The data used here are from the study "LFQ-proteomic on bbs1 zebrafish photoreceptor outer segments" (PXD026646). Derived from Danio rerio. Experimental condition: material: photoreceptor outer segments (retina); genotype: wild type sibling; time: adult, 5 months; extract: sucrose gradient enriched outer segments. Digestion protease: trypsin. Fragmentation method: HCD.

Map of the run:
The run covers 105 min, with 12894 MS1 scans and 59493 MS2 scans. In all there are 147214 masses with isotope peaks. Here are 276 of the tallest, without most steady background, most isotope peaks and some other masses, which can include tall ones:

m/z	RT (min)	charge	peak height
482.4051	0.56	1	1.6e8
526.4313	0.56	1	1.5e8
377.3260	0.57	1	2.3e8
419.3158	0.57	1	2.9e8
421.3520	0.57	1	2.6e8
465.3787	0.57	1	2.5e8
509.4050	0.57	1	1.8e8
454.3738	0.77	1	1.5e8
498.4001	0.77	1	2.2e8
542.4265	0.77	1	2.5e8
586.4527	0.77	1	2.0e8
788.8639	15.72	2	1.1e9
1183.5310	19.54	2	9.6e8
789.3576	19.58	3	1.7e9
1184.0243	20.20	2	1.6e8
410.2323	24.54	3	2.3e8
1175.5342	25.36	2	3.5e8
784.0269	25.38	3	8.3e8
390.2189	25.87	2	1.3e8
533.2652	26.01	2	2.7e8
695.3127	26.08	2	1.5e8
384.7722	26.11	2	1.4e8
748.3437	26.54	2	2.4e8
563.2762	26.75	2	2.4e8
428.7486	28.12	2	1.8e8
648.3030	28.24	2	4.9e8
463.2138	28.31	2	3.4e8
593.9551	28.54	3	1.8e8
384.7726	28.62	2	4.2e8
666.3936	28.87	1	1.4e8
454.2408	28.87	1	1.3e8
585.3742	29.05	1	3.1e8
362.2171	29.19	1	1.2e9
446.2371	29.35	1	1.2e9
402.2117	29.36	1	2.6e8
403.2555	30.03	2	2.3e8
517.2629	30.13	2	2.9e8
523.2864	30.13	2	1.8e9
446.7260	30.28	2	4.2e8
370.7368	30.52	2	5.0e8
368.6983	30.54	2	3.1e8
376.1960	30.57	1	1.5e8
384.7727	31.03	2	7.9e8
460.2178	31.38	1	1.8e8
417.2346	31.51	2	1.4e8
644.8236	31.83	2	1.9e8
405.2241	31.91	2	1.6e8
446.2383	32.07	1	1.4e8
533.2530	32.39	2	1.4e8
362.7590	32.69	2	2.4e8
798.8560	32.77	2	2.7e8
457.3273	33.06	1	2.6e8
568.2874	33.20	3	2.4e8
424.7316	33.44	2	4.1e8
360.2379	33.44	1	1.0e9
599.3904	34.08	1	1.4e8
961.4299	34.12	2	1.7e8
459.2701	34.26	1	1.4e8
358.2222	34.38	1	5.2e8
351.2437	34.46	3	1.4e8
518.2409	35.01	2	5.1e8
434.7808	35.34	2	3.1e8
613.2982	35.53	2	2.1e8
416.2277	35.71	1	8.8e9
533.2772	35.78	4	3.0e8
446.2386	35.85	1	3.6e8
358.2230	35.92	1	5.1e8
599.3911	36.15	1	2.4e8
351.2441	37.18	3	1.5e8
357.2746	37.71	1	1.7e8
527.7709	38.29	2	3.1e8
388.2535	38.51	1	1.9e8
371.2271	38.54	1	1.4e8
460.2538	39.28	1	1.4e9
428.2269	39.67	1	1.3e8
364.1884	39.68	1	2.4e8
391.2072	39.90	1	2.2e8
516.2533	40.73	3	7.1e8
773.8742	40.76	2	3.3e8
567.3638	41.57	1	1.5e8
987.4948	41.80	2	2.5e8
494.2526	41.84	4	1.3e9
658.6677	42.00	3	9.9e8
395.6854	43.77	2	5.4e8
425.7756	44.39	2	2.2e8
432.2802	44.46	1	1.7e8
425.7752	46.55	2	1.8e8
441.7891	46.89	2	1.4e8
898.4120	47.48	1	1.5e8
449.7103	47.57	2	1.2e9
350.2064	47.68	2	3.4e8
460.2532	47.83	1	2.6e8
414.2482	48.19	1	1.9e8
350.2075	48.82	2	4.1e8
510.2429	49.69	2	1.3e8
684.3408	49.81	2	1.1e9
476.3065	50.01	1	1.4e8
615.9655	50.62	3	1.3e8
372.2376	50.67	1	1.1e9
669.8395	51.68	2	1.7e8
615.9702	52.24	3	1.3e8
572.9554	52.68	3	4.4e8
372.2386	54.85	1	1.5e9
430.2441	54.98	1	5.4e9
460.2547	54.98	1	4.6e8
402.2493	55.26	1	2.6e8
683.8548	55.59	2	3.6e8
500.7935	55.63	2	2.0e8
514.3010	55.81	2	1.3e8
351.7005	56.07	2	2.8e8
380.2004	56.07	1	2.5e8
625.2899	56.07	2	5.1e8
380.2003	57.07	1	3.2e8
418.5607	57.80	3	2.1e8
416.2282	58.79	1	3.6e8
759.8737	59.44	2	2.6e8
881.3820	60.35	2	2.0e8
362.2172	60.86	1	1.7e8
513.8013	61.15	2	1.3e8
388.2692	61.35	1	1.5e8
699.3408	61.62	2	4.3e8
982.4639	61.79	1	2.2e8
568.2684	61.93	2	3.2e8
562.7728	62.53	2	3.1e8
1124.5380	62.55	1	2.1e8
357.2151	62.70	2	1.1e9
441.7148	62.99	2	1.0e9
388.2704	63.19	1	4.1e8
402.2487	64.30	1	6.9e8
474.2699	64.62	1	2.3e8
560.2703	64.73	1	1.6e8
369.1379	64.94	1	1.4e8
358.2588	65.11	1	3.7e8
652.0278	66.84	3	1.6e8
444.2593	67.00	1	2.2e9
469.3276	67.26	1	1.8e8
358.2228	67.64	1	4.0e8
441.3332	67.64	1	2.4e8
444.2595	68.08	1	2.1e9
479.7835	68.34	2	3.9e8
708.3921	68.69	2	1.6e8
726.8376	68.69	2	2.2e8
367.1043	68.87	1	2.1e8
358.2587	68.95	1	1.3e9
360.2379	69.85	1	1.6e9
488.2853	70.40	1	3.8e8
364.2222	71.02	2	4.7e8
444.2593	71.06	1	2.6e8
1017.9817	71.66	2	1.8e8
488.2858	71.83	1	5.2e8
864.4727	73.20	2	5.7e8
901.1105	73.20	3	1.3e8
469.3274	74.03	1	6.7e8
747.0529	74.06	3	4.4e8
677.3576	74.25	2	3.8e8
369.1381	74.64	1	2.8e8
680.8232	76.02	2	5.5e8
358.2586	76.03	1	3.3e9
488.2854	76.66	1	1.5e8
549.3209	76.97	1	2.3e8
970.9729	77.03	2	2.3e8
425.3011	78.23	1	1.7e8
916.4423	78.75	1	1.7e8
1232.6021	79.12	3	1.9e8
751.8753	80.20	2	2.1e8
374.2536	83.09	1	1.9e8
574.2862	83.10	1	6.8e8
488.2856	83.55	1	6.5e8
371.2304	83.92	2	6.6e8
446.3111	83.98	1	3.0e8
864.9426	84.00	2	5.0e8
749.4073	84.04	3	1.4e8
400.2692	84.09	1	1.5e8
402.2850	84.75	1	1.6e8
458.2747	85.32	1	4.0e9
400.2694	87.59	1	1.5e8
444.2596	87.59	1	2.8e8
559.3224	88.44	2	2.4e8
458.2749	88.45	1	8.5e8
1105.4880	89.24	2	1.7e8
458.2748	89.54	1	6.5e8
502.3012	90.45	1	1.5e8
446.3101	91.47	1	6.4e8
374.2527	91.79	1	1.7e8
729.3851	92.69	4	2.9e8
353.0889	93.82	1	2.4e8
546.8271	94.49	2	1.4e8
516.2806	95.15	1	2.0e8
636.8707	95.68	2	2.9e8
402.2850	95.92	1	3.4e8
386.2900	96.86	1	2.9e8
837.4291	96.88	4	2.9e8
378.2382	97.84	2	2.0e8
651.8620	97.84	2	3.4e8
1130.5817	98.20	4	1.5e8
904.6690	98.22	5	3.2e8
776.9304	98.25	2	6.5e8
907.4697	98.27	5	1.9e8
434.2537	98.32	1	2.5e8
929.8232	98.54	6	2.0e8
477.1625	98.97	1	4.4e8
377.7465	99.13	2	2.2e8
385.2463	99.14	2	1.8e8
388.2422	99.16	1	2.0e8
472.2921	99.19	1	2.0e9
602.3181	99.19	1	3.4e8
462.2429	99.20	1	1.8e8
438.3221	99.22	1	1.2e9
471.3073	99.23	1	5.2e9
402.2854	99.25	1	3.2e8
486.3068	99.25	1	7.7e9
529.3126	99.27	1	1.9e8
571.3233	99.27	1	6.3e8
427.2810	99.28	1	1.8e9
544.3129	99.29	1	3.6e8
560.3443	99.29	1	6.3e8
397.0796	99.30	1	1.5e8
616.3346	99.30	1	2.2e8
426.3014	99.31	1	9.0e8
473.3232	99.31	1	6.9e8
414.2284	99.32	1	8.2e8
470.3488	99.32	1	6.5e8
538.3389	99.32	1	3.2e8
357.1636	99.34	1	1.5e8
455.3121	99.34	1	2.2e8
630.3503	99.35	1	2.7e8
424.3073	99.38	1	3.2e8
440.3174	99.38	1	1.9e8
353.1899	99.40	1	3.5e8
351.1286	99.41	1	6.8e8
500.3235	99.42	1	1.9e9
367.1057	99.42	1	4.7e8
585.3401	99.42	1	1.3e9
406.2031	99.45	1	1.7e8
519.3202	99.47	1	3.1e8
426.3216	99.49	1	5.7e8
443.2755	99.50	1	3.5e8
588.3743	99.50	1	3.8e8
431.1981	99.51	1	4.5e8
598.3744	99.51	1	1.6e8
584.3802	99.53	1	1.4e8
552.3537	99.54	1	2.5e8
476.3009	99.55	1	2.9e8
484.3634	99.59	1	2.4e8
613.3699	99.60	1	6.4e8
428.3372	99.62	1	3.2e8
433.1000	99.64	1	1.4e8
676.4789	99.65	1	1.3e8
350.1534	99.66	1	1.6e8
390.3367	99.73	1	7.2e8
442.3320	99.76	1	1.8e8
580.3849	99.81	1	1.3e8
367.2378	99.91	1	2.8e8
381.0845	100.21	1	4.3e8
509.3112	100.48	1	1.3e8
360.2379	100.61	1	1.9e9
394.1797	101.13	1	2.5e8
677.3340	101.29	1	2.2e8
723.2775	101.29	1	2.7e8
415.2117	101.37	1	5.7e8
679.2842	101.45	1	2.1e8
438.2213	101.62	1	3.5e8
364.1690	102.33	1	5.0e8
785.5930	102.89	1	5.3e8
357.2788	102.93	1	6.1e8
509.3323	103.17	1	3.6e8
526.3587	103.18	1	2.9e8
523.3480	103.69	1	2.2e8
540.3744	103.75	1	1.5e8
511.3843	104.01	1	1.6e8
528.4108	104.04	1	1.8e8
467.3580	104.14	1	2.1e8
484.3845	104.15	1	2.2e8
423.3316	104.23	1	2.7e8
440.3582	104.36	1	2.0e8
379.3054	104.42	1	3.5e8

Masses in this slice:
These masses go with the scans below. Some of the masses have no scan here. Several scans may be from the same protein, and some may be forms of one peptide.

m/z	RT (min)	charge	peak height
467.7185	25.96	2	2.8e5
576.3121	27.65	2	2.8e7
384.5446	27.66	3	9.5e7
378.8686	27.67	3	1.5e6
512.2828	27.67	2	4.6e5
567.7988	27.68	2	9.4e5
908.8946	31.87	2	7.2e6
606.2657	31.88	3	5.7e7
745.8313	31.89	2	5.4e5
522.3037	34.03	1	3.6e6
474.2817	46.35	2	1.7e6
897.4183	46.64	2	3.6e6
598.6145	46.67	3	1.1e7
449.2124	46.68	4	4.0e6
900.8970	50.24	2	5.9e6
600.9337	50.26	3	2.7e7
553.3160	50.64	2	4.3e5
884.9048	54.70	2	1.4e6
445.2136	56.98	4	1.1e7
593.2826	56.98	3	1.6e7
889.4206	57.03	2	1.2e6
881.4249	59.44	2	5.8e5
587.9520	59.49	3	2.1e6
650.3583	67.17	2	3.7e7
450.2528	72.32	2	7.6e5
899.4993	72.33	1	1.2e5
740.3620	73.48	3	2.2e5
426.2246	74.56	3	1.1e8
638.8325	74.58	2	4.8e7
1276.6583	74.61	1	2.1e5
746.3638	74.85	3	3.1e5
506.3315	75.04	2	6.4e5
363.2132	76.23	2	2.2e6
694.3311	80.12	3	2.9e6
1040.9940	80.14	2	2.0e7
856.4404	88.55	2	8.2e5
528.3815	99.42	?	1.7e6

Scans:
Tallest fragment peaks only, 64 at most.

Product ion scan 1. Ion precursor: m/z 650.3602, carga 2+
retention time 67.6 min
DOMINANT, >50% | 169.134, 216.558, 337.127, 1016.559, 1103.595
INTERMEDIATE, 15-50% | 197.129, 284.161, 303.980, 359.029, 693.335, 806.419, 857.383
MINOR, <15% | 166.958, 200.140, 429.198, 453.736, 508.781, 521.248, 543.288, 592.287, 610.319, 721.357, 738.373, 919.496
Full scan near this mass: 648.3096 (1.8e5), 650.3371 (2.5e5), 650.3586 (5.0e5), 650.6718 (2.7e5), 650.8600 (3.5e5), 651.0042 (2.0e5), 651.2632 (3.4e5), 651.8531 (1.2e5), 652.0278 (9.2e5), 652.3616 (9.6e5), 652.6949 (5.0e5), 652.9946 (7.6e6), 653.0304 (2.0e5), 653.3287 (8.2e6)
Interpreted peaks: 169.134 [a2]; 197.129 [b2]; 284.161 [b3]; 508.781 [y10++]; 521.248 [y5]; 543.288 [y11-H2O++]; 592.287 [y6]; 693.335 [y7]; 806.419 [y8]; 919.496 [y9]; 1016.559 [y10]; 1103.595 [y11]
Assignment: PVSPLLTASGMAR (very high, 99%)
From: Creatine kinase S-type, mitochondrial (ckmt2a, A0A0R4IFJ7)

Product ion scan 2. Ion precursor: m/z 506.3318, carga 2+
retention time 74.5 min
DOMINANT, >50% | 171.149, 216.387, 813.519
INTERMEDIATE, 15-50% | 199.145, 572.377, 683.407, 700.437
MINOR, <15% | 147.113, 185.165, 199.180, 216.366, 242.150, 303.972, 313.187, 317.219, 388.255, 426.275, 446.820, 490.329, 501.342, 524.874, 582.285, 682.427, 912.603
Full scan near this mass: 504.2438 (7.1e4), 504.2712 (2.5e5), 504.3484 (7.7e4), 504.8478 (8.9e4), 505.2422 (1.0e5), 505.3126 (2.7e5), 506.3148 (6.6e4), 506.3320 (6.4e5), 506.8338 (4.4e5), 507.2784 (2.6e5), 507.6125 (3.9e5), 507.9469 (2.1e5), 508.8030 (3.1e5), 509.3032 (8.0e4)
Interpreted peaks: 147.113 [y1]; 171.149 [a2]; 199.145 [b2]; 242.150 [internal-IQ]; 313.187 [internal-IQA]; 317.219 [y3]; 388.255 [y4]; 426.275 [internal-IQAL]; 501.342 [y5]; 572.377 [y6]; 683.407 [y7-NH3]; 700.437 [y7]; 813.519 [y8]
Assignment: VVIQALAGLK (very high, 99%)
From: Creatine kinase S-type, mitochondrial (ckmt2a, A0A0R4IFJ7)

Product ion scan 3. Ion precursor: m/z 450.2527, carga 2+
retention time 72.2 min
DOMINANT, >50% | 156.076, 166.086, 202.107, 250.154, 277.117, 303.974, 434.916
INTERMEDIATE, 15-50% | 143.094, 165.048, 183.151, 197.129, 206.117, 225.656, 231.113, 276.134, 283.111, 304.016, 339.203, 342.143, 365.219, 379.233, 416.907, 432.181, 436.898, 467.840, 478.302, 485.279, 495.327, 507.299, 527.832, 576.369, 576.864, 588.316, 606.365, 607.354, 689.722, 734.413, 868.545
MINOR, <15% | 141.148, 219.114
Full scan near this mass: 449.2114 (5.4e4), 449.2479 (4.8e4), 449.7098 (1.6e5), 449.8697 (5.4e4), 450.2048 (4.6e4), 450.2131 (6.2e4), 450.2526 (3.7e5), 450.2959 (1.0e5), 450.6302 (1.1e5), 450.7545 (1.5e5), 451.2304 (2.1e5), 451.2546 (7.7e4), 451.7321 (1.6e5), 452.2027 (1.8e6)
Interpreted peaks: 166.086 [y1]; 197.129 [b2]; 250.154 [b3-H2O]; 276.134 [y2-H2O]; 277.117 [y2-NH3]; 339.203 [internal-PLQ]; 365.219 [b4]; 379.233 [internal-PAPL]; 478.302 [b5]; 606.365 [b6]; 734.413 [b7]
Assignment: VPAPLQQF (very high, 98%)
From: Creatine kinase S-type, mitochondrial (ckmt2a, A0A0R4IFJ7)

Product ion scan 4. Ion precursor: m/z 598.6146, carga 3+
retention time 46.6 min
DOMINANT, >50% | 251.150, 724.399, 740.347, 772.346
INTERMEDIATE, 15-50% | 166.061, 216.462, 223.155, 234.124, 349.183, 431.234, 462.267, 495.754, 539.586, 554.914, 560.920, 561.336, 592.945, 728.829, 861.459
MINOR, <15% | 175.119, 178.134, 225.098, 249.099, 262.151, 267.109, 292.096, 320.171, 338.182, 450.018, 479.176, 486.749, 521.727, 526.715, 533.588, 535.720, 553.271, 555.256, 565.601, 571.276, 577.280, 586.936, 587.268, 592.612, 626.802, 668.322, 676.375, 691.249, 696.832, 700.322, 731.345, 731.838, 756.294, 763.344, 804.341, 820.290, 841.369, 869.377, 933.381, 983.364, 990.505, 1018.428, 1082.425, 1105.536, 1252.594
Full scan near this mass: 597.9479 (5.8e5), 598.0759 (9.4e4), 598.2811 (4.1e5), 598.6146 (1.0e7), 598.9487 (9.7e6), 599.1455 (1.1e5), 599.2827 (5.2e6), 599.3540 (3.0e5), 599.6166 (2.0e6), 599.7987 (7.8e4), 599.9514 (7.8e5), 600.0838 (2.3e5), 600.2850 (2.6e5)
Interpreted peaks: 175.119 [y1]; 223.155 [a2]; 225.098 [internal-HS]; 249.099 [internal-EH-H2O]; 251.150 [b2]; 262.151 [y2]; 267.109 [internal-EH]; 292.096 [internal-SGM(ox)]; 320.171 [b3-H2O]; 338.182 [b3]; 349.183 [y3]; 431.234 [y7++]; 462.267 [y4]; 486.749 [y8-H2O++]; 495.754 [y8++]; 526.715 [b9-H2O++]; 535.720 [b9++]; 553.271 [y9++]; 560.920 [y14+++]; 561.336 [y5]; 577.280 [precursor-CH4SO+++]; 592.612 [precursor-H2O+++]; 592.945 [precursor-NH3+++]; 626.802 [y10++]; 668.322 [y11-CH4SO++]; 696.832 [y12-CH4SO++]; 700.322 [y11++]; 724.399 [y6]; 728.829 [y12++]; 740.347 [y13-CH4SO++]; 763.344 [y13-H2O++]; 772.346 [y13++]; 804.341 [b7]; 861.459 [y7]; 869.377 [b8-CH4SO]; 933.381 [b8]; 990.505 [y8]; 1105.536 [y9]; 1252.594 [y10]
Assignment: LHSGM(ox)FDEHYVLSSR (very high, 99%)
From: Creatine kinase S-type, mitochondrial (ckmt2a, A0A0R4IFJ7)

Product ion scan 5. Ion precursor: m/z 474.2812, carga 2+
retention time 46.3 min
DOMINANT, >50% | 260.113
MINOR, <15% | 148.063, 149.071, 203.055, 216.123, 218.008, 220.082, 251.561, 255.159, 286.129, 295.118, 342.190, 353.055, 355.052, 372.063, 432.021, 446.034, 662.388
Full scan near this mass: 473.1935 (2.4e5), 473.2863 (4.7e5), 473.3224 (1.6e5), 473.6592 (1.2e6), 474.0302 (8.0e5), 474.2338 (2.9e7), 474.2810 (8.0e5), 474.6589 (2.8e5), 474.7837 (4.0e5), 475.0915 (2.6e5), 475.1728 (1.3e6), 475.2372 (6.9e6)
Interpreted peaks: 662.388 [y6]
Assignment: ALTPAIYAK (low, 55%)
From: Creatine kinase S-type, mitochondrial (ckmt2a, A0A0R4IFJ7), if the peptide is right

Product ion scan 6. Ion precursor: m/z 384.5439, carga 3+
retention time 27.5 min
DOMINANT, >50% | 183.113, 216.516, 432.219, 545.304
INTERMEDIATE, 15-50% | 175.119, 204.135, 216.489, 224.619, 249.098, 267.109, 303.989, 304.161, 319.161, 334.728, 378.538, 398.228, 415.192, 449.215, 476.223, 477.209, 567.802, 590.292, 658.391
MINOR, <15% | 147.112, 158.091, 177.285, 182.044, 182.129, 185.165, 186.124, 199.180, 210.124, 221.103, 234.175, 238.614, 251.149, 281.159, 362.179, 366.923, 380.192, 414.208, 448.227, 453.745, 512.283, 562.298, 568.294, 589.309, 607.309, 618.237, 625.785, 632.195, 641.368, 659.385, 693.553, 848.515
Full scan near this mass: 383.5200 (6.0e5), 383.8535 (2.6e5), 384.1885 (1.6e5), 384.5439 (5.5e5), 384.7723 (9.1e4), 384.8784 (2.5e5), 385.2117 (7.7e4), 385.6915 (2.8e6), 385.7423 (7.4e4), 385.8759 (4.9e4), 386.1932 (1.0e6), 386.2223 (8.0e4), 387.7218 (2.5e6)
Interpreted peaks: 158.091 [y1-NH3]; 175.119 [y1]; 210.124 [b2-H2O]; 238.614 [b4-H2O++]; 249.098 [internal-EH-H2O]; 251.149 [internal-HL]; 267.109 [internal-EH]; 304.161 [y2]; 362.179 [internal-EHL-H2O]; 378.538 [precursor-H2O+++]; 380.192 [internal-EHL]; 398.228 [y6++]; 414.208 [y3-H2O]; 415.192 [y3-NH3]; 432.219 [y3]; 453.745 [y7-H2O++]; 476.223 [b4-H2O]; 477.209 [b4-NH3]; 512.283 [y8++]; 545.304 [y4]; 589.309 [b5-H2O]; 590.292 [b5-NH3]; 658.391 [y5]
Assignment: QVEHLIQER (very high, 99%)
From: Creatine kinase S-type, mitochondrial (ckmt2a, A0A0R4IFJ7)

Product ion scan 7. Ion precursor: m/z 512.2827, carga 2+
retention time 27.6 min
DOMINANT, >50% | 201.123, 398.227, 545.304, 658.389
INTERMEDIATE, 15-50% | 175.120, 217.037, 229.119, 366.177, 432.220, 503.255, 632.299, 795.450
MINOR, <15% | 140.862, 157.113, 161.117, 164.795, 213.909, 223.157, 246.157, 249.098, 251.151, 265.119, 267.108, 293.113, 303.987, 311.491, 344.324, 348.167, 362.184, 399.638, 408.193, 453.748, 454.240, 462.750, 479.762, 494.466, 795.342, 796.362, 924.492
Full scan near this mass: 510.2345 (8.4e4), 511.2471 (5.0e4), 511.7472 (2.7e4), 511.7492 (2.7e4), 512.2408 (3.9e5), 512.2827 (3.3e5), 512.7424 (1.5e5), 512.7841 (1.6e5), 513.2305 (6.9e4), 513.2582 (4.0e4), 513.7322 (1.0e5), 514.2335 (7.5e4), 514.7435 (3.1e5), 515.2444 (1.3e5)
Against scan 6, the neutral mass is about 128.06 Da lighter. The two peak together, so the shorter may have broken off the longer in the ion source. Recurring here: that scan's y1, y3, y4, y5 and y6++.
Interpreted peaks: 175.120 [y1]; 201.123 [a2]; 223.157 [internal-HL-CO]; 229.119 [b2]; 249.098 [internal-EH-H2O]; 251.151 [internal-HL]; 267.108 [internal-EH]; 348.167 [b3-H2O]; 366.177 [b3]; 398.227 [y6++]; 432.220 [y3]; 453.748 [y7-H2O++]; 454.240 [y7-NH3++]; 462.750 [y7++]; 545.304 [y4]; 658.389 [y5]; 795.450 [y6]; 924.492 [y7]
Assignment: VEHLIQER (very high, 99%)
From: Creatine kinase S-type, mitochondrial (ckmt2a, A0A0R4IFJ7)

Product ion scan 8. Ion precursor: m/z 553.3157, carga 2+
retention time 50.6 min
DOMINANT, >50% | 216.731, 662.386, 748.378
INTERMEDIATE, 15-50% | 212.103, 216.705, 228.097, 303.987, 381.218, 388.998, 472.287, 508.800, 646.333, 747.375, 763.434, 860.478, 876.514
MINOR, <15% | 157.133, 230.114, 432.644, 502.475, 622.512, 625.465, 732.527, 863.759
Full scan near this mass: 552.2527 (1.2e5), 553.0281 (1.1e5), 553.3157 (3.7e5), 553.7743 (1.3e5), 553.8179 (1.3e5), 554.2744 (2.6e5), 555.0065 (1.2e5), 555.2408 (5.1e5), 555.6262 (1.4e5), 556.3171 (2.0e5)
Interpreted peaks: 212.103 [b3-H2O]; 230.114 [b3]; 381.218 [y3]; 508.800 [y10-H2O++]; 662.386 [y6]; 763.434 [y7]; 876.514 [y8]
Assignment: ASALTPAIYAK (high, 90%)
From: Creatine kinase S-type, mitochondrial (ckmt2a, A0A0R4IFJ7)

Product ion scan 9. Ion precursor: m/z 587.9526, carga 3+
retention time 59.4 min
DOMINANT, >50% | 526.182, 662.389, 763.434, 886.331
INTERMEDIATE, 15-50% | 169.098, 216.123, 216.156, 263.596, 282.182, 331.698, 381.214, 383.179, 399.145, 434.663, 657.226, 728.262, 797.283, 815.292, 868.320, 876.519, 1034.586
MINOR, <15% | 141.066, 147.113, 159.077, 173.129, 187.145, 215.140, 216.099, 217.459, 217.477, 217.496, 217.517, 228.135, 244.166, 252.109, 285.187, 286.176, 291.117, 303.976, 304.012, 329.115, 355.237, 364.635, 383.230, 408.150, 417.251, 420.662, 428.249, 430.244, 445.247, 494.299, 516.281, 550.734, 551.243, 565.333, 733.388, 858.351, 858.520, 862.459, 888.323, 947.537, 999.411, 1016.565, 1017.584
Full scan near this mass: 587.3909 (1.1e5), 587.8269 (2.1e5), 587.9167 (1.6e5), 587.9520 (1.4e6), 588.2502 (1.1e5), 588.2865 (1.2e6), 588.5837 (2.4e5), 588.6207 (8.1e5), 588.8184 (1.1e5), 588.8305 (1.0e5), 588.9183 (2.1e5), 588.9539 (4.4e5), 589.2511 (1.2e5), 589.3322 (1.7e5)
Relative to scan 8, the neutral mass is about 656.22 Da heavier. The peaks in common include that scan's y3, y6, y7 and y8. Moved by the same mass: scan 8's b3 to 886.331 (b8 here).
Interpreted peaks: 141.066 [internal-AS-H2O]; 147.113 [y1]; 159.077 [internal-AS]; 169.098 [internal-PA]; 187.145 [internal-LT-CO]; 215.140 [internal-LT]; 252.109 [b2]; 263.596 [b4++]; 282.182 [internal-PAI]; 286.176 [internal-ALT]; 329.115 [b5++]; 331.698 [y6++]; 364.635 [b6++]; 381.214 [y3]; 383.230 [internal-ALTP]; 399.145 [b7-H2O++]; 408.150 [b7++]; 430.244 [y8-NH3++]; 434.663 [b8-H2O++]; 445.247 [internal-PAIY]; 494.299 [y4]; 516.281 [internal-PAIYA]; 526.182 [b4]; 550.734 [b10++]; 565.333 [y5]; 657.226 [b5]; 662.389 [y6]; 728.262 [b6]; 763.434 [y7]; 797.283 [b7-H2O]; 815.292 [b7]; 858.520 [y8-H2O]; 868.320 [b8-H2O]; 876.519 [y8]; 886.331 [b8]; 999.411 [b9]; 1034.586 [y10]
Assignment: HNNC(cam)MASALTPAIYAK (very high, 99%)
From: Creatine kinase S-type, mitochondrial (ckmt2a, A0A0R4IFJ7)

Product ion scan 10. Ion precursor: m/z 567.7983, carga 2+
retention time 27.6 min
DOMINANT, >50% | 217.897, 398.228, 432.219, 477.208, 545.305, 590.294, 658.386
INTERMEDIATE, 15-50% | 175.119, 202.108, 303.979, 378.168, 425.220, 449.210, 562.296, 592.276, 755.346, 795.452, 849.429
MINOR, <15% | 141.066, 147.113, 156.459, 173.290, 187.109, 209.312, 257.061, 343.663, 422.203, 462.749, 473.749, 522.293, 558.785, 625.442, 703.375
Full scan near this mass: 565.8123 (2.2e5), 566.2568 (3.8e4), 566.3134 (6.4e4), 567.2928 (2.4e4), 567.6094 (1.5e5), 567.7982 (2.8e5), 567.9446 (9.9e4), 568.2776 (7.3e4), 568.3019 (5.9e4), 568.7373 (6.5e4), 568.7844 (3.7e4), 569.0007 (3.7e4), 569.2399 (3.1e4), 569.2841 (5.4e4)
Against scan 6, the neutral mass is about 17.03 Da lighter. Shared peaks include scan 6's y1, y3, y4, y5 and y6++.
Interpreted peaks: 175.119 [y1]; 398.228 [y6++]; 432.219 [y3]; 462.749 [y7++]; 477.208 [b4]; 545.305 [y4]; 562.296 [a5]; 590.294 [b5]; 658.386 [y5]; 703.375 [b6]; 795.452 [y6]
Assignment: (pyro)-QVEHLIQER (very high, 99%)
From: Creatine kinase S-type, mitochondrial (ckmt2a, A0A0R4IFJ7)

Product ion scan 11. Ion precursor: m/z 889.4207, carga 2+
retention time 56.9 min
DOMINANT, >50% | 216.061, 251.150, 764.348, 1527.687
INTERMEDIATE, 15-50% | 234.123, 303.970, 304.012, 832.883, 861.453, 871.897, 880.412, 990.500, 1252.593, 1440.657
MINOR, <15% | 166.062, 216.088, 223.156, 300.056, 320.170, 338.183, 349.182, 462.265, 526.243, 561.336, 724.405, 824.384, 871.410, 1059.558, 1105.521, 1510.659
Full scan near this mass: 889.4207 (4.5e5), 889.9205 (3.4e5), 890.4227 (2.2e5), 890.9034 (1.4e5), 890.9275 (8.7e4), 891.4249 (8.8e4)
Relative to scan 4, the neutral mass is about 16.00 Da lighter. The peaks in common include scan 4's y3, y4, y5, y6, y7, y8, y9 and y10. Moved by the same mass, divided by the ion's charge: that scan's y13++ to 764.348.
Interpreted peaks: 223.156 [a2]; 251.150 [b2]; 320.170 [b3-H2O]; 338.183 [b3]; 349.182 [y3]; 462.265 [y4]; 526.243 [b5]; 561.336 [y5]; 724.405 [y6]; 764.348 [y13++]; 832.883 [y14++]; 861.453 [y7]; 880.412 [precursor-H2O++]; 990.500 [y8]; 1105.521 [y9]; 1252.593 [y10]; 1440.657 [y12]; 1510.659 [y13-NH3]; 1527.687 [y13]
Assignment: LHSGMFDEHYVLSSR (very high, 99%)
From: Creatine kinase S-type, mitochondrial (ckmt2a, A0A0R4IFJ7)

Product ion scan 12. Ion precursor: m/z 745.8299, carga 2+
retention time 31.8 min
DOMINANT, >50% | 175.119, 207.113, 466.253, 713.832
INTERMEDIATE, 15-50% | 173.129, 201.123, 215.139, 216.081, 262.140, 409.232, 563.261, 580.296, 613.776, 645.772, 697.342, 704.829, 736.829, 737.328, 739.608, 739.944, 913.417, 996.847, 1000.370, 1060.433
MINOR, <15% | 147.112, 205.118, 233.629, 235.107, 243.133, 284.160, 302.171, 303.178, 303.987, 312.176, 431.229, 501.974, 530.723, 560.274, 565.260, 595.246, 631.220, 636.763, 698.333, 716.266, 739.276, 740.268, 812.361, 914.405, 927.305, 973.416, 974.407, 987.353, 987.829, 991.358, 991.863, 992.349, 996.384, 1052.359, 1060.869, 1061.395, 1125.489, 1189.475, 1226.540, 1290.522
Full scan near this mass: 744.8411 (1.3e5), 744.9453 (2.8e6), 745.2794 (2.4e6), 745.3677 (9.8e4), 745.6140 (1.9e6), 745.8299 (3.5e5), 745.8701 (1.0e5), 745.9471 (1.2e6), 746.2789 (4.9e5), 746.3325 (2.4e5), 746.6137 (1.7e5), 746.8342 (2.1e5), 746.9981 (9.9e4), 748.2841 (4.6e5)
Interpreted peaks: 173.129 [a2]; 175.119 [y1]; 201.123 [b2]; 284.160 [b3-H2O]; 302.171 [b3]; 303.178 [y2]; 431.229 [y3]; 530.723 [b9++]; 560.274 [y4]; 595.246 [y9++]; 613.776 [y10-CH4SO++]; 636.763 [y10-H2O++]; 645.772 [y10++]; 697.342 [y5]; 713.832 [precursor-CH4SO++]; 736.829 [precursor-H2O++]; 737.328 [precursor-NH3++]; 812.361 [y6]; 913.417 [y7]; 1060.433 [b9]; 1125.489 [y9-CH4SO]; 1189.475 [y9]; 1226.540 [y10-CH4SO]; 1290.522 [y10]
Assignment: SLTEM(ox)TDHEQQR (very high, 99%)
From: Creatine kinase S-type, mitochondrial (ckmt2a, A0A0R4IFJ7)

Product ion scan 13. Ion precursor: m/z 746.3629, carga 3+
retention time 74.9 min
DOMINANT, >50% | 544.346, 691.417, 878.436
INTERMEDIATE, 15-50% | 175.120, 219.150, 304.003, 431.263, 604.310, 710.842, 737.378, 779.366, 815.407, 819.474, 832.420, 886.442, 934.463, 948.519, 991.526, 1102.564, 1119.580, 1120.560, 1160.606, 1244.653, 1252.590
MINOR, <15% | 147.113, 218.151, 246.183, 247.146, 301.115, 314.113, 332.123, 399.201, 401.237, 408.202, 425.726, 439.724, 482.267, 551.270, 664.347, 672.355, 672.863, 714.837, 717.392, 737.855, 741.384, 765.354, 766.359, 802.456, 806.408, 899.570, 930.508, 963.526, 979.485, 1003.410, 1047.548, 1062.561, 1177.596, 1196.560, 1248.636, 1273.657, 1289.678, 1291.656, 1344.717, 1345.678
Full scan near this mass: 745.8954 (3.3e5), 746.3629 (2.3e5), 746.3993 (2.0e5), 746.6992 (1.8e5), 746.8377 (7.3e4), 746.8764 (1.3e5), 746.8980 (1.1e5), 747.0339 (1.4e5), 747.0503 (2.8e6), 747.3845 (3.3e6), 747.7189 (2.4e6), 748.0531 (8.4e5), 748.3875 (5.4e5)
Interpreted peaks: 175.120 [y1]; 399.201 [b9-H2O++]; 408.202 [b9++]; 604.310 [y5]; 717.392 [y6]; 815.407 [b9]; 832.420 [y7]; 886.442 [b10]; 979.485 [y8]; 1252.590 [y11]
Assignment: RGTGGVDTAAVGDTFDISNLDR (high, 90%)
From: Creatine kinase S-type, mitochondrial (ckmt2a, A0A0R4IFJ7)

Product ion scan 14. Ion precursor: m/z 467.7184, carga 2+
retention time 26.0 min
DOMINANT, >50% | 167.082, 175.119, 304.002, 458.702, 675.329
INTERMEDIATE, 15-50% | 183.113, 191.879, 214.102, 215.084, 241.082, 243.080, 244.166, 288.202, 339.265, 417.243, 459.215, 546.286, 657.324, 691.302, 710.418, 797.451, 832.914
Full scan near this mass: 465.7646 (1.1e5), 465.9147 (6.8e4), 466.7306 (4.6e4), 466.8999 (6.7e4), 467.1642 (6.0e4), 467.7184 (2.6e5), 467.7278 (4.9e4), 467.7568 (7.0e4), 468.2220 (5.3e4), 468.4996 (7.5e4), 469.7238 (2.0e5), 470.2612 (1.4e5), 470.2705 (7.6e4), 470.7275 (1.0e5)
Interpreted peaks: 175.119 [y1]; 243.080 [b2-NH3]; 288.202 [y2]; 417.243 [y3]; 546.286 [y4]; 675.329 [y5]
Assignment: QMEEELR (moderate, 70%); else C(cam)VEEELR (very low, 25%)
More than one peptide fits the precursor and some of the fragments.
From: Tropomyosin 3 (tpm3, A0A2R8Q650), if the peptide is right

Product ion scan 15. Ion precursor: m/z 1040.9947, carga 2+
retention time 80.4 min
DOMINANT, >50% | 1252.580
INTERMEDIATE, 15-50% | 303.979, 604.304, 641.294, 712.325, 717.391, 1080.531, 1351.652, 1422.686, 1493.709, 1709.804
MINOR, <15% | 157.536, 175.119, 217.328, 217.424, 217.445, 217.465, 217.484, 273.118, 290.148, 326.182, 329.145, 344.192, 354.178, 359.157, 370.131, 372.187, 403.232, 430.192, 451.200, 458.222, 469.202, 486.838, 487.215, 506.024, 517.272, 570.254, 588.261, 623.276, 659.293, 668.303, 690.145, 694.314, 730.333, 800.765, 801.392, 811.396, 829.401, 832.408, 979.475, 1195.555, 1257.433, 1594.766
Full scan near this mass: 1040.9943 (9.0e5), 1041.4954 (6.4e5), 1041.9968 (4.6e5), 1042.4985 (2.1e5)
Against scan 13, this peptide measures about 156.09 Da lighter. Recurring here: that scan's y1, y5, y6, y7, y8 and y11. Shifted by that mass: scan 13's b10 to 730.333 (b9 here).
Interpreted peaks: 175.119 [y1]; 273.118 [b4]; 290.148 [y2]; 329.145 [internal-GGVD]; 344.192 [a5]; 354.178 [b5-H2O]; 359.157 [internal-DTAA]; 372.187 [b5]; 403.232 [y3]; 430.192 [internal-DISN]; 469.202 [b6-H2O]; 487.215 [b6]; 517.272 [y4]; 570.254 [b7-H2O]; 588.261 [b7]; 604.304 [y5]; 641.294 [b8-H2O]; 659.293 [b8]; 712.325 [b9-H2O]; 717.391 [y6]; 730.333 [b9]; 811.396 [b10-H2O]; 829.401 [b10]; 832.408 [y7]; 979.475 [y8]; 1080.531 [y9]; 1195.555 [y10]; 1252.580 [y11]; 1351.652 [y12]; 1422.686 [y13]; 1493.709 [y14]; 1594.766 [y15]; 1709.804 [y16]
Assignment: GTGGVDTAAVGDTFDISNLDR (very high, 99%)
From: Creatine kinase S-type, mitochondrial (ckmt2a, A0A0R4IFJ7)

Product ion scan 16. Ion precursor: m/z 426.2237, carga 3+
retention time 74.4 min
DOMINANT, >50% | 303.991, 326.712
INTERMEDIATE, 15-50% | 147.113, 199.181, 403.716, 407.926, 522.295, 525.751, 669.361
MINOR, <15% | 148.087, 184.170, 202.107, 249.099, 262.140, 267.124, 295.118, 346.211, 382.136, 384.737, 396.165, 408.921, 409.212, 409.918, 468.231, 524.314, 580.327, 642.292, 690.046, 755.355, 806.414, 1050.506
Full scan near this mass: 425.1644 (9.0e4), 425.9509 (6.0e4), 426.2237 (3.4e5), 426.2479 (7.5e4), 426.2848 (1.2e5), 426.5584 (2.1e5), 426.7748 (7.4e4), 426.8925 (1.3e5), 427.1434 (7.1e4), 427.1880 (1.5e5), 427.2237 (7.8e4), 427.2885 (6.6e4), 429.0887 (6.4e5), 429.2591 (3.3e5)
Interpreted peaks: 147.113 [y1]; 199.181 [a2]; 262.140 [y2]; 382.136 [internal-DEH]; 403.716 [y6++]; 409.212 [y3]; 468.231 [y7++]; 522.295 [y4]; 525.751 [y8++]; 669.361 [y5]; 806.414 [y6]; 1050.506 [y8]
Assignment: LIDEHFLFDK (very high, 99%)
From: Creatine kinase S-type, mitochondrial (ckmt2a, A0A0R4IFJ7)

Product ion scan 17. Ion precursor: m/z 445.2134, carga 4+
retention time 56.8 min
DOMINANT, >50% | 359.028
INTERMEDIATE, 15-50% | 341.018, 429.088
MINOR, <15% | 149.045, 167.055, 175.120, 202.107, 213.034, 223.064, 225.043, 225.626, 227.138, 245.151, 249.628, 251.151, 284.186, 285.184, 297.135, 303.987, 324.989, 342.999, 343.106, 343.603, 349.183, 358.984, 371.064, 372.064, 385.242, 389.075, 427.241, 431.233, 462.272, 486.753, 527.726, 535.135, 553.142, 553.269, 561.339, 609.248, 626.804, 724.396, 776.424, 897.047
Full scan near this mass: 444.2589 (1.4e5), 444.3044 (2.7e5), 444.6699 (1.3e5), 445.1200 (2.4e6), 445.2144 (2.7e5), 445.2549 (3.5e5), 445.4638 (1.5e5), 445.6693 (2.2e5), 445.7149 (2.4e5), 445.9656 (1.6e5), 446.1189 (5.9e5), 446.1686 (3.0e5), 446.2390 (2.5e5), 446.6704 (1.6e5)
The same neutral mass as scan 11, in a different charge state and at about the same time. The peaks in common include that scan's b2, y3, y4, y5 and y6.
Interpreted peaks: 175.120 [y1]; 251.151 [b2]; 349.183 [y3]; 431.233 [y7++]; 462.272 [y4]; 486.753 [y8-H2O++]; 527.726 [b9++]; 553.269 [y9++]; 561.339 [y5]; 609.248 [b10++]; 626.804 [y10++]; 724.396 [y6]
Assignment: LHSGMFDEHYVLSSR (high, 90%)
From: Creatine kinase S-type, mitochondrial (ckmt2a, A0A0R4IFJ7)

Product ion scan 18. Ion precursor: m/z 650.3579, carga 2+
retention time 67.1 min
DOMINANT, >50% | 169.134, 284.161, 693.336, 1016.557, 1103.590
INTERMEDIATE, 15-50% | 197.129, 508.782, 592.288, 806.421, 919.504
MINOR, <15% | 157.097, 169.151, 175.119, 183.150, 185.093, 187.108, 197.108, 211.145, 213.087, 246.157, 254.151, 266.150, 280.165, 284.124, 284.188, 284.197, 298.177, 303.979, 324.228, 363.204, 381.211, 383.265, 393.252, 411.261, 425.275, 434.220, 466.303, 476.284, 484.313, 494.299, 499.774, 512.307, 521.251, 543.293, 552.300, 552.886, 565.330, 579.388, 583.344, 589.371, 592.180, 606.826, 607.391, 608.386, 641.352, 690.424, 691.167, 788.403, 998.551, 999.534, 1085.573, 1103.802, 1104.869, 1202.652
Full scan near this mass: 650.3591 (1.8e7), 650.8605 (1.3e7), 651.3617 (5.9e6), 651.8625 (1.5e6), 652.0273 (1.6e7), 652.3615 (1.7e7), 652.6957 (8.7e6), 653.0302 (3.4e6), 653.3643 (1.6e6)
Same precursor as scan 1. Recurring here: that scan's y5, y6, y7, y8, y9, y10, y10++ and y11.
Interpreted peaks: 157.097 [internal-SP-CO]; 169.134 [a2]; 175.119 [y1]; 183.150 [internal-PL-CO]; 185.093 [internal-SP]; 187.108 [internal-VS]; 197.129 [b2]; 211.145 [internal-PL]; 246.157 [y2]; 266.150 [b3-H2O]; 280.165 [internal-SPL-H2O]; 284.161 [b3]; 298.177 [internal-SPL]; 324.228 [internal-PLL]; 363.204 [b4-H2O]; 381.211 [b4]; 411.261 [internal-SPLL]; 425.275 [internal-PLLT]; 434.220 [y4]; 466.303 [a5]; 476.284 [b5-H2O]; 494.299 [b5]; 499.774 [y10-H2O++]; 508.782 [y10++]; 521.251 [y5]; 543.293 [y11-H2O++]; 552.300 [y11++]; 583.344 [internal-PLLTAS]; 589.371 [b6-H2O]; 592.288 [y6]; 641.352 [precursor-H2O++]; 690.424 [b7-H2O]; 693.336 [y7]; 788.403 [y8-H2O]; 806.421 [y8]; 919.504 [y9]; 998.551 [y10-H2O]; 999.534 [y10-NH3]; 1016.557 [y10]; 1085.573 [y11-H2O]; 1103.590 [y11]; 1202.652 [y12]
Assignment: PVSPLLTASGMAR (very high, 99%)
From: Creatine kinase S-type, mitochondrial (ckmt2a, A0A0R4IFJ7)

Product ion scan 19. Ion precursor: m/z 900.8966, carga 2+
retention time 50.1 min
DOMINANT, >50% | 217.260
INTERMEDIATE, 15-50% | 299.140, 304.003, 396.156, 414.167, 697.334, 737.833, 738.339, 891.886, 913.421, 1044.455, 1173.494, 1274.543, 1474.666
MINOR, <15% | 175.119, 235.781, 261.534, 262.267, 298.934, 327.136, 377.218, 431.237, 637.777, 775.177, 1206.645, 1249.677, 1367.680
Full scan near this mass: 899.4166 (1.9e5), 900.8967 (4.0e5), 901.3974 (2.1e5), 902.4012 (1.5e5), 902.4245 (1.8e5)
Compared with scan 12, this peptide measures about 310.13 Da heavier. The peaks in common include scan 12's y1, y3, y5 and y7.
Interpreted peaks: 175.119 [y1]; 299.140 [a2]; 327.136 [b2]; 396.156 [b3-H2O]; 414.167 [b3]; 431.237 [y3]; 637.777 [y10++]; 697.334 [y5]; 737.833 [y12++]; 738.339 [y12++ M+1]; 891.886 [precursor-H2O++]; 913.421 [y7]; 1044.455 [y8]; 1173.494 [y9]; 1274.543 [y10]; 1474.666 [y12]
Assignment: YYSLTEMTDHEQQR (very high, 99%)
From: Creatine kinase S-type, mitochondrial (ckmt2a, A0A0R4IFJ7)

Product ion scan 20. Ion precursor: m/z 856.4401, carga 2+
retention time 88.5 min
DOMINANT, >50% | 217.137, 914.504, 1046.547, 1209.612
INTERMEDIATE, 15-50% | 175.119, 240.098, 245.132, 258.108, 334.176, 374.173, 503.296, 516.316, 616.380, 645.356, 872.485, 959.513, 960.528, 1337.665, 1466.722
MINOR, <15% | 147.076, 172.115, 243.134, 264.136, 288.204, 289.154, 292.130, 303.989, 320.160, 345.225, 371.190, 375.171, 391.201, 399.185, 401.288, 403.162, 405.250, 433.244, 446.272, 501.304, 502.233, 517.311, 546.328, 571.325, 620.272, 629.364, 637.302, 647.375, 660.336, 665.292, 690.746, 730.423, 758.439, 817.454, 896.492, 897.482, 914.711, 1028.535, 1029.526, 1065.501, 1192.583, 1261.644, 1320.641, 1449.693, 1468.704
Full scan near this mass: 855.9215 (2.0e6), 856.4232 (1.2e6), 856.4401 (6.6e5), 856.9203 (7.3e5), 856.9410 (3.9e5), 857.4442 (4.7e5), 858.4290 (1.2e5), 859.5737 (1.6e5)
Interpreted peaks: 175.119 [y1]; 288.204 [y2]; 320.160 [internal-GYV]; 334.176 [b3]; 345.225 [y3]; 405.250 [a4]; 433.244 [b4]; 446.272 [y4]; 503.296 [y5]; 546.328 [b5]; 616.380 [y6]; 629.364 [b6-H2O]; 647.375 [b6]; 730.423 [y7]; 817.454 [y8]; 896.492 [y9-H2O]; 897.482 [y9-NH3]; 914.504 [y9]; 1065.501 [y10]
Assignment: LGYVLTC(triox)PSNLGTGLR (high, 90%)
From: Creatine kinase S-type, mitochondrial (ckmt2a, A0A0R4IFJ7)

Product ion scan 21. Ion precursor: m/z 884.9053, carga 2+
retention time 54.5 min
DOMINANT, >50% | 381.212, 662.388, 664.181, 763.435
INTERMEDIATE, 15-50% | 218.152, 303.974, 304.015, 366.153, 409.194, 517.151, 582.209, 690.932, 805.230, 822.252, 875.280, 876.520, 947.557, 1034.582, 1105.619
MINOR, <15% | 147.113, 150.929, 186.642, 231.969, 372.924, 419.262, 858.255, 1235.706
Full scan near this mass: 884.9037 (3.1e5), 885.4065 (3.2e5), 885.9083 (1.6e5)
Compared with scan 9, this peptide measures about 6.96 Da heavier. Recurring here: that scan's y1, y3, y6, y7, y8 and y10. Shifted by that mass: scan 9's b5 to 664.181, b7 to 822.252.
Interpreted peaks: 147.113 [y1]; 218.152 [y2]; 366.153 [b3]; 381.212 [y3]; 517.151 [b4]; 662.388 [y6]; 664.181 [b5]; 763.435 [y7]; 805.230 [b7-NH3]; 822.252 [b7]; 875.280 [b8-H2O]; 876.520 [y8]; 947.557 [y9]; 1034.582 [y10]; 1105.619 [y11]
Assignment: HNNC(triox)M(ox)ASALTPAIYAK (high, 90%)
From: Creatine kinase S-type, mitochondrial (ckmt2a, A0A0R4IFJ7)

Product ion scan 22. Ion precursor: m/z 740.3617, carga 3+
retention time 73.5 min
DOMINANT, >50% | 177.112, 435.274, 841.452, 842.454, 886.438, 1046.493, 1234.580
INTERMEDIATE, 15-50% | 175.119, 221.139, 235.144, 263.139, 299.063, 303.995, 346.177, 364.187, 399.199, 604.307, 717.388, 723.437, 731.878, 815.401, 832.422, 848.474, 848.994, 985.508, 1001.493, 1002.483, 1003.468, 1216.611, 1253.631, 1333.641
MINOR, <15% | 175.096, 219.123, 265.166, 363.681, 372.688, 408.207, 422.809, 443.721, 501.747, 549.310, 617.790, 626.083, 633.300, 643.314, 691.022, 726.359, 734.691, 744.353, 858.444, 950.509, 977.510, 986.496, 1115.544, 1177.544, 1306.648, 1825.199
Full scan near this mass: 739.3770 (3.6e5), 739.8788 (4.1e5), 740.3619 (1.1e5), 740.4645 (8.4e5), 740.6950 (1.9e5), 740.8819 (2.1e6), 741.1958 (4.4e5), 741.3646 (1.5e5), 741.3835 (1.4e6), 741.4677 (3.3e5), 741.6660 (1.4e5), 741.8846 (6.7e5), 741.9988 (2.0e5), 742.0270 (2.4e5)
Interpreted peaks: 175.119 [y1]; 363.681 [b8-H2O++]; 372.688 [b8++]; 399.199 [b9-H2O++]; 408.207 [b9++]; 443.721 [b10++]; 604.307 [y5]; 617.790 [y11++]; 643.314 [b7]; 717.388 [y6]; 726.359 [b8-H2O]; 734.691 [precursor-NH3+++]; 744.353 [b8]; 815.401 [b9]; 832.422 [y7]; 858.444 [a10]; 886.438 [b10]; 985.508 [b11]; 1003.468 [y20++]; 1177.544 [y10]; 1234.580 [y11]; 1333.641 [y12]
Assignment: RGTGGVDTAAVGD(-h2o)TFDISNLDR (low, 50%); else RGTGGVDTAAVGDT(-h2o)FDISNLDR (very low, 35%)
The site of the modification is ambiguous.
From: Creatine kinase S-type, mitochondrial (ckmt2a, A0A0R4IFJ7)

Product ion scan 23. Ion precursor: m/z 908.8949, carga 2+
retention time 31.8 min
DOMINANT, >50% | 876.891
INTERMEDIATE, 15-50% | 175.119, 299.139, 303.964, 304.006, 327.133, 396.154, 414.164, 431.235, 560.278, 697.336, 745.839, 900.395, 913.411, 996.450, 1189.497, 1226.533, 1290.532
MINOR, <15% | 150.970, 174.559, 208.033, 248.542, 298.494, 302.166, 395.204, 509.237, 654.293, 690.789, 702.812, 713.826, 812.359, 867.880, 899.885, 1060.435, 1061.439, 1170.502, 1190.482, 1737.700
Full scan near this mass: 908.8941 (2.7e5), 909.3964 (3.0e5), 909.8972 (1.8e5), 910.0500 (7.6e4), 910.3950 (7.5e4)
Relative to scan 19, this peptide measures about 16.00 Da heavier. The peaks in common include that scan's b2, b3, y1, y3, y5 and y7. Shifted by that mass: that scan's y8 to 1060.435, y9 to 1189.497, y10 to 1290.532.
Interpreted peaks: 175.119 [y1]; 299.139 [a2]; 327.133 [b2]; 396.154 [b3-H2O]; 414.164 [b3]; 431.235 [y3]; 509.237 [b4-H2O]; 560.278 [y4]; 697.336 [y5]; 812.359 [y6]; 876.891 [precursor-CH4SO++]; 899.885 [precursor-H2O++]; 913.411 [y7]; 996.450 [y8-CH4SO]; 1060.435 [y8]; 1061.439 [y8 M+1]; 1189.497 [y9]; 1226.533 [y10-CH4SO]; 1290.532 [y10]
Assignment: YYSLTEM(ox)TDHEQQR (very high, 99%)
From: Creatine kinase S-type, mitochondrial (ckmt2a, A0A0R4IFJ7)

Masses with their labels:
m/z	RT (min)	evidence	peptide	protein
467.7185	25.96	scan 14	QMEEELR (uncertain)	tpm3, if the peptide is right
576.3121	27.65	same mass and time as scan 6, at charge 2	QVEHLIQER	ckmt2a
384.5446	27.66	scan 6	QVEHLIQER	ckmt2a
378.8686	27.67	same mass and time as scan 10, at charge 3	(pyro)-QVEHLIQER	ckmt2a
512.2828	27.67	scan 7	VEHLIQER	ckmt2a
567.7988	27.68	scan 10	(pyro)-QVEHLIQER	ckmt2a
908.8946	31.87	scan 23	YYSLTEM(ox)TDHEQQR	ckmt2a
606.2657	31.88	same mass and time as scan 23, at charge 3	YYSLTEM(ox)TDHEQQR	ckmt2a
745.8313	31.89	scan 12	SLTEM(ox)TDHEQQR	ckmt2a
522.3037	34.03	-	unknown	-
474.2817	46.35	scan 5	ALTPAIYAK (uncertain)	ckmt2a, if the peptide is right
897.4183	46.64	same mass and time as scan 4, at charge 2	LHSGM(ox)FDEHYVLSSR	ckmt2a
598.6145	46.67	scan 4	LHSGM(ox)FDEHYVLSSR	ckmt2a
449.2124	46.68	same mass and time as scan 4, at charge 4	LHSGM(ox)FDEHYVLSSR	ckmt2a
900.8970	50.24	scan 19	YYSLTEMTDHEQQR	ckmt2a
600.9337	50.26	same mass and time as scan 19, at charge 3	YYSLTEMTDHEQQR	ckmt2a
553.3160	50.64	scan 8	ASALTPAIYAK	ckmt2a
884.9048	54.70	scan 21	HNNC(triox)M(ox)ASALTPAIYAK	ckmt2a
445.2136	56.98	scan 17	LHSGMFDEHYVLSSR	ckmt2a
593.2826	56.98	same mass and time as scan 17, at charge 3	LHSGMFDEHYVLSSR	ckmt2a
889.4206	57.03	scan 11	LHSGMFDEHYVLSSR	ckmt2a
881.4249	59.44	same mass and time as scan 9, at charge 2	HNNC(cam)MASALTPAIYAK	ckmt2a
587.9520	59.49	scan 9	HNNC(cam)MASALTPAIYAK	ckmt2a
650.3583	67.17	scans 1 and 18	PVSPLLTASGMAR	ckmt2a
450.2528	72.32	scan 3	VPAPLQQF	ckmt2a
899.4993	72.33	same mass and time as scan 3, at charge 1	VPAPLQQF	ckmt2a
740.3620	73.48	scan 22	RGTGGVDTAAVGD(-h2o)TFDISNLDR (site uncertain)	ckmt2a
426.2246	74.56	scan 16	LIDEHFLFDK	ckmt2a
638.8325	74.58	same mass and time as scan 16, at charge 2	LIDEHFLFDK	ckmt2a
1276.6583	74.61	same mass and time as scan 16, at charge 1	LIDEHFLFDK	ckmt2a
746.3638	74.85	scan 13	RGTGGVDTAAVGDTFDISNLDR	ckmt2a
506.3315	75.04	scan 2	VVIQALAGLK	ckmt2a
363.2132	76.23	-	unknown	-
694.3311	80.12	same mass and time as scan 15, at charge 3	GTGGVDTAAVGDTFDISNLDR	ckmt2a
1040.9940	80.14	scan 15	GTGGVDTAAVGDTFDISNLDR	ckmt2a
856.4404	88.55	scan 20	LGYVLTC(triox)PSNLGTGLR	ckmt2a
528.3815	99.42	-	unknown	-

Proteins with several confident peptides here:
- Scans 1, 2, 3, 4, 6, 7, 8, 9, 10, 11, 12, 13, 15, 16, 17, 18, 19, 20, 21, 22 and 23: 14 peptides of Creatine kinase S-type, mitochondrial (ckmt2a, A0A0R4IFJ7). These scans cover residues 59-74, 149-163, 190-199, 206-242, 292-300, 310-325, 353-374 and 408-415 of its 417 residues. Scan 5 may belong here too.